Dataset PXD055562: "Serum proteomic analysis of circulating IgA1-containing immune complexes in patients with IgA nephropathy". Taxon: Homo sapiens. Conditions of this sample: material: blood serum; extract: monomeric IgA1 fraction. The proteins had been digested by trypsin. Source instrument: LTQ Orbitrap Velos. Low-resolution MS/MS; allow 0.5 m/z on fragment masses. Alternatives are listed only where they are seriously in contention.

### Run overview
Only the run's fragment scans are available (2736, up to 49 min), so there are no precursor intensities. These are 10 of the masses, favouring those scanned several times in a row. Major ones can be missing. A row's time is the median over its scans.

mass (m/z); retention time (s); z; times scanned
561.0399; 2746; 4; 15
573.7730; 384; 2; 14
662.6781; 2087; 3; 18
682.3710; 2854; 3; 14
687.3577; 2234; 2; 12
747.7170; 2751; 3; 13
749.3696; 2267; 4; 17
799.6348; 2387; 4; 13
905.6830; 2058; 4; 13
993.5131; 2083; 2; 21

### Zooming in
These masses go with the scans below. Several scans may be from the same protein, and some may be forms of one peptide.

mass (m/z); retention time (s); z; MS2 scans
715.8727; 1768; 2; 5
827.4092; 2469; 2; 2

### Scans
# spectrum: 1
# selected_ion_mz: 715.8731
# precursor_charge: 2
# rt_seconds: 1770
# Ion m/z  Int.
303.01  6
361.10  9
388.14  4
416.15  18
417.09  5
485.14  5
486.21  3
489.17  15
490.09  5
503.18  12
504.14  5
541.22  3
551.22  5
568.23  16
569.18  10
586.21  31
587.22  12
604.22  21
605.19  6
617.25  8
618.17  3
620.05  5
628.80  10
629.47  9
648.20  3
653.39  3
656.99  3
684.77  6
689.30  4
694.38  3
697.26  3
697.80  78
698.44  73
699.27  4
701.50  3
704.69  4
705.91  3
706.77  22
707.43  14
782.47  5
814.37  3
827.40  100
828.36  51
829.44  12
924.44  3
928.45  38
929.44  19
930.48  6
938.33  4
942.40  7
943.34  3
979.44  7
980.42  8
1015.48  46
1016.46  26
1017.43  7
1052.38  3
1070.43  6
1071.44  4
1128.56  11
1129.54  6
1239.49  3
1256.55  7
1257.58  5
Fragment ions:
b3	303.01
y2	361.10
a4	388.14
b4	416.15
b4 13C	417.09
b5-H2O	485.14
y3	489.17
y3 13C	490.09
b5	503.18
b5 13C	504.14
b6-H2O	586.21
b6	604.22
b6 13C	605.19
y4	617.25
y4 13C	618.17
y10^2	628.80
precursor-H2O^2	706.77
b8	814.37
y6	827.40
y6 13C	828.36
b9-H2O	924.44
y7	928.45
y7 13C	929.44
b9	942.40
b9 13C	943.34
y8	1015.48
y8 13C	1016.46
b10-H2O	1052.38
b10	1070.43
b10 13C	1071.44
y9	1128.56
y9 13C	1129.54
Top candidate: SSQLSTPLQQWR
Est. probability: 0.99
Next best: none
From: Immunoglobulin delta heavy chain (P0DOX3) (or a close relative)

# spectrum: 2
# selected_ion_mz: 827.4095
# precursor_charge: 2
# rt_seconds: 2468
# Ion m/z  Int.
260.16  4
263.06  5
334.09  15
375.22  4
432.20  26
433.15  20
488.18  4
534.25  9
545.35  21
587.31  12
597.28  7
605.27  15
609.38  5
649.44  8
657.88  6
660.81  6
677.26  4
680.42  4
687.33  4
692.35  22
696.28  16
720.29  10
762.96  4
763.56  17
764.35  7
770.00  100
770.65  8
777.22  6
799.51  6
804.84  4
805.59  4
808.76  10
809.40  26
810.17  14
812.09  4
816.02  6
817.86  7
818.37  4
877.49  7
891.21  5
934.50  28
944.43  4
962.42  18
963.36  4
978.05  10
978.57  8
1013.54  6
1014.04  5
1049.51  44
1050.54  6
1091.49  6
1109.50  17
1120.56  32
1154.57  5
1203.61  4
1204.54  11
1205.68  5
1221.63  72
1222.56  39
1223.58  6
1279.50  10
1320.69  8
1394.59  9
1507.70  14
Fragment ions:
y2	260.16
b2	263.06
b3	334.09
y3	375.22
y4	432.20
b4	433.15
b5	534.25
y5	545.35
b6-H2O	587.31
b6	605.27
y13^2	660.81
y14-H2O^2	687.33
y6	692.35
y14^2	696.28
b7	720.29
y7	763.56
y15^2	770.00
b8	777.22
precursor-H2O^2	818.37
y8	877.49
y9	934.50
b10-H2O	944.43
b10	962.42
b10 13C	963.36
y10	1049.51
y10 13C	1050.54
b11-H2O	1091.49
b11	1109.50
y11	1120.56
y12-H2O	1203.61
b12-H2O or y12-NH3	1204.54
y12	1221.63
b13	1279.50
y13	1320.69
b14	1394.59
b15	1507.70
Top candidate: DFAVTADGNAFIGDIK
Est. probability: 0.99
Next best: none
From: Inter-alpha-trypsin inhibitor heavy chain H1 (ITIH1, P19827)

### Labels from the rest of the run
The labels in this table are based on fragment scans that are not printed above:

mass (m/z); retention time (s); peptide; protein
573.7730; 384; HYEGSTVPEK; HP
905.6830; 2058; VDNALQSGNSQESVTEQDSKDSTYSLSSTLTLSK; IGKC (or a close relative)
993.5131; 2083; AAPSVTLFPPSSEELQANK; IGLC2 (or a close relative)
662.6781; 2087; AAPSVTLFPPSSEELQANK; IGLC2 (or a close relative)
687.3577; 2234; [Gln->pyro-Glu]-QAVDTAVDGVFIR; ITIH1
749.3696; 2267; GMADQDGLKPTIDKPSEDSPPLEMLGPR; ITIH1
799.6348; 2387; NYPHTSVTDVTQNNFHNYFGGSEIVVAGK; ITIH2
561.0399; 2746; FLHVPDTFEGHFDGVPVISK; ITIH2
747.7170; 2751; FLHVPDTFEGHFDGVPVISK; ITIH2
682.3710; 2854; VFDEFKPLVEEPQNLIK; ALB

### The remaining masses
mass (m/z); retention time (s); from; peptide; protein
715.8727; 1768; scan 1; SSQLSTPLQQWR; Immunoglobulin delta heavy chain (P0DOX3) (or a close relative)
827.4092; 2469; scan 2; DFAVTADGNAFIGDIK; ITIH1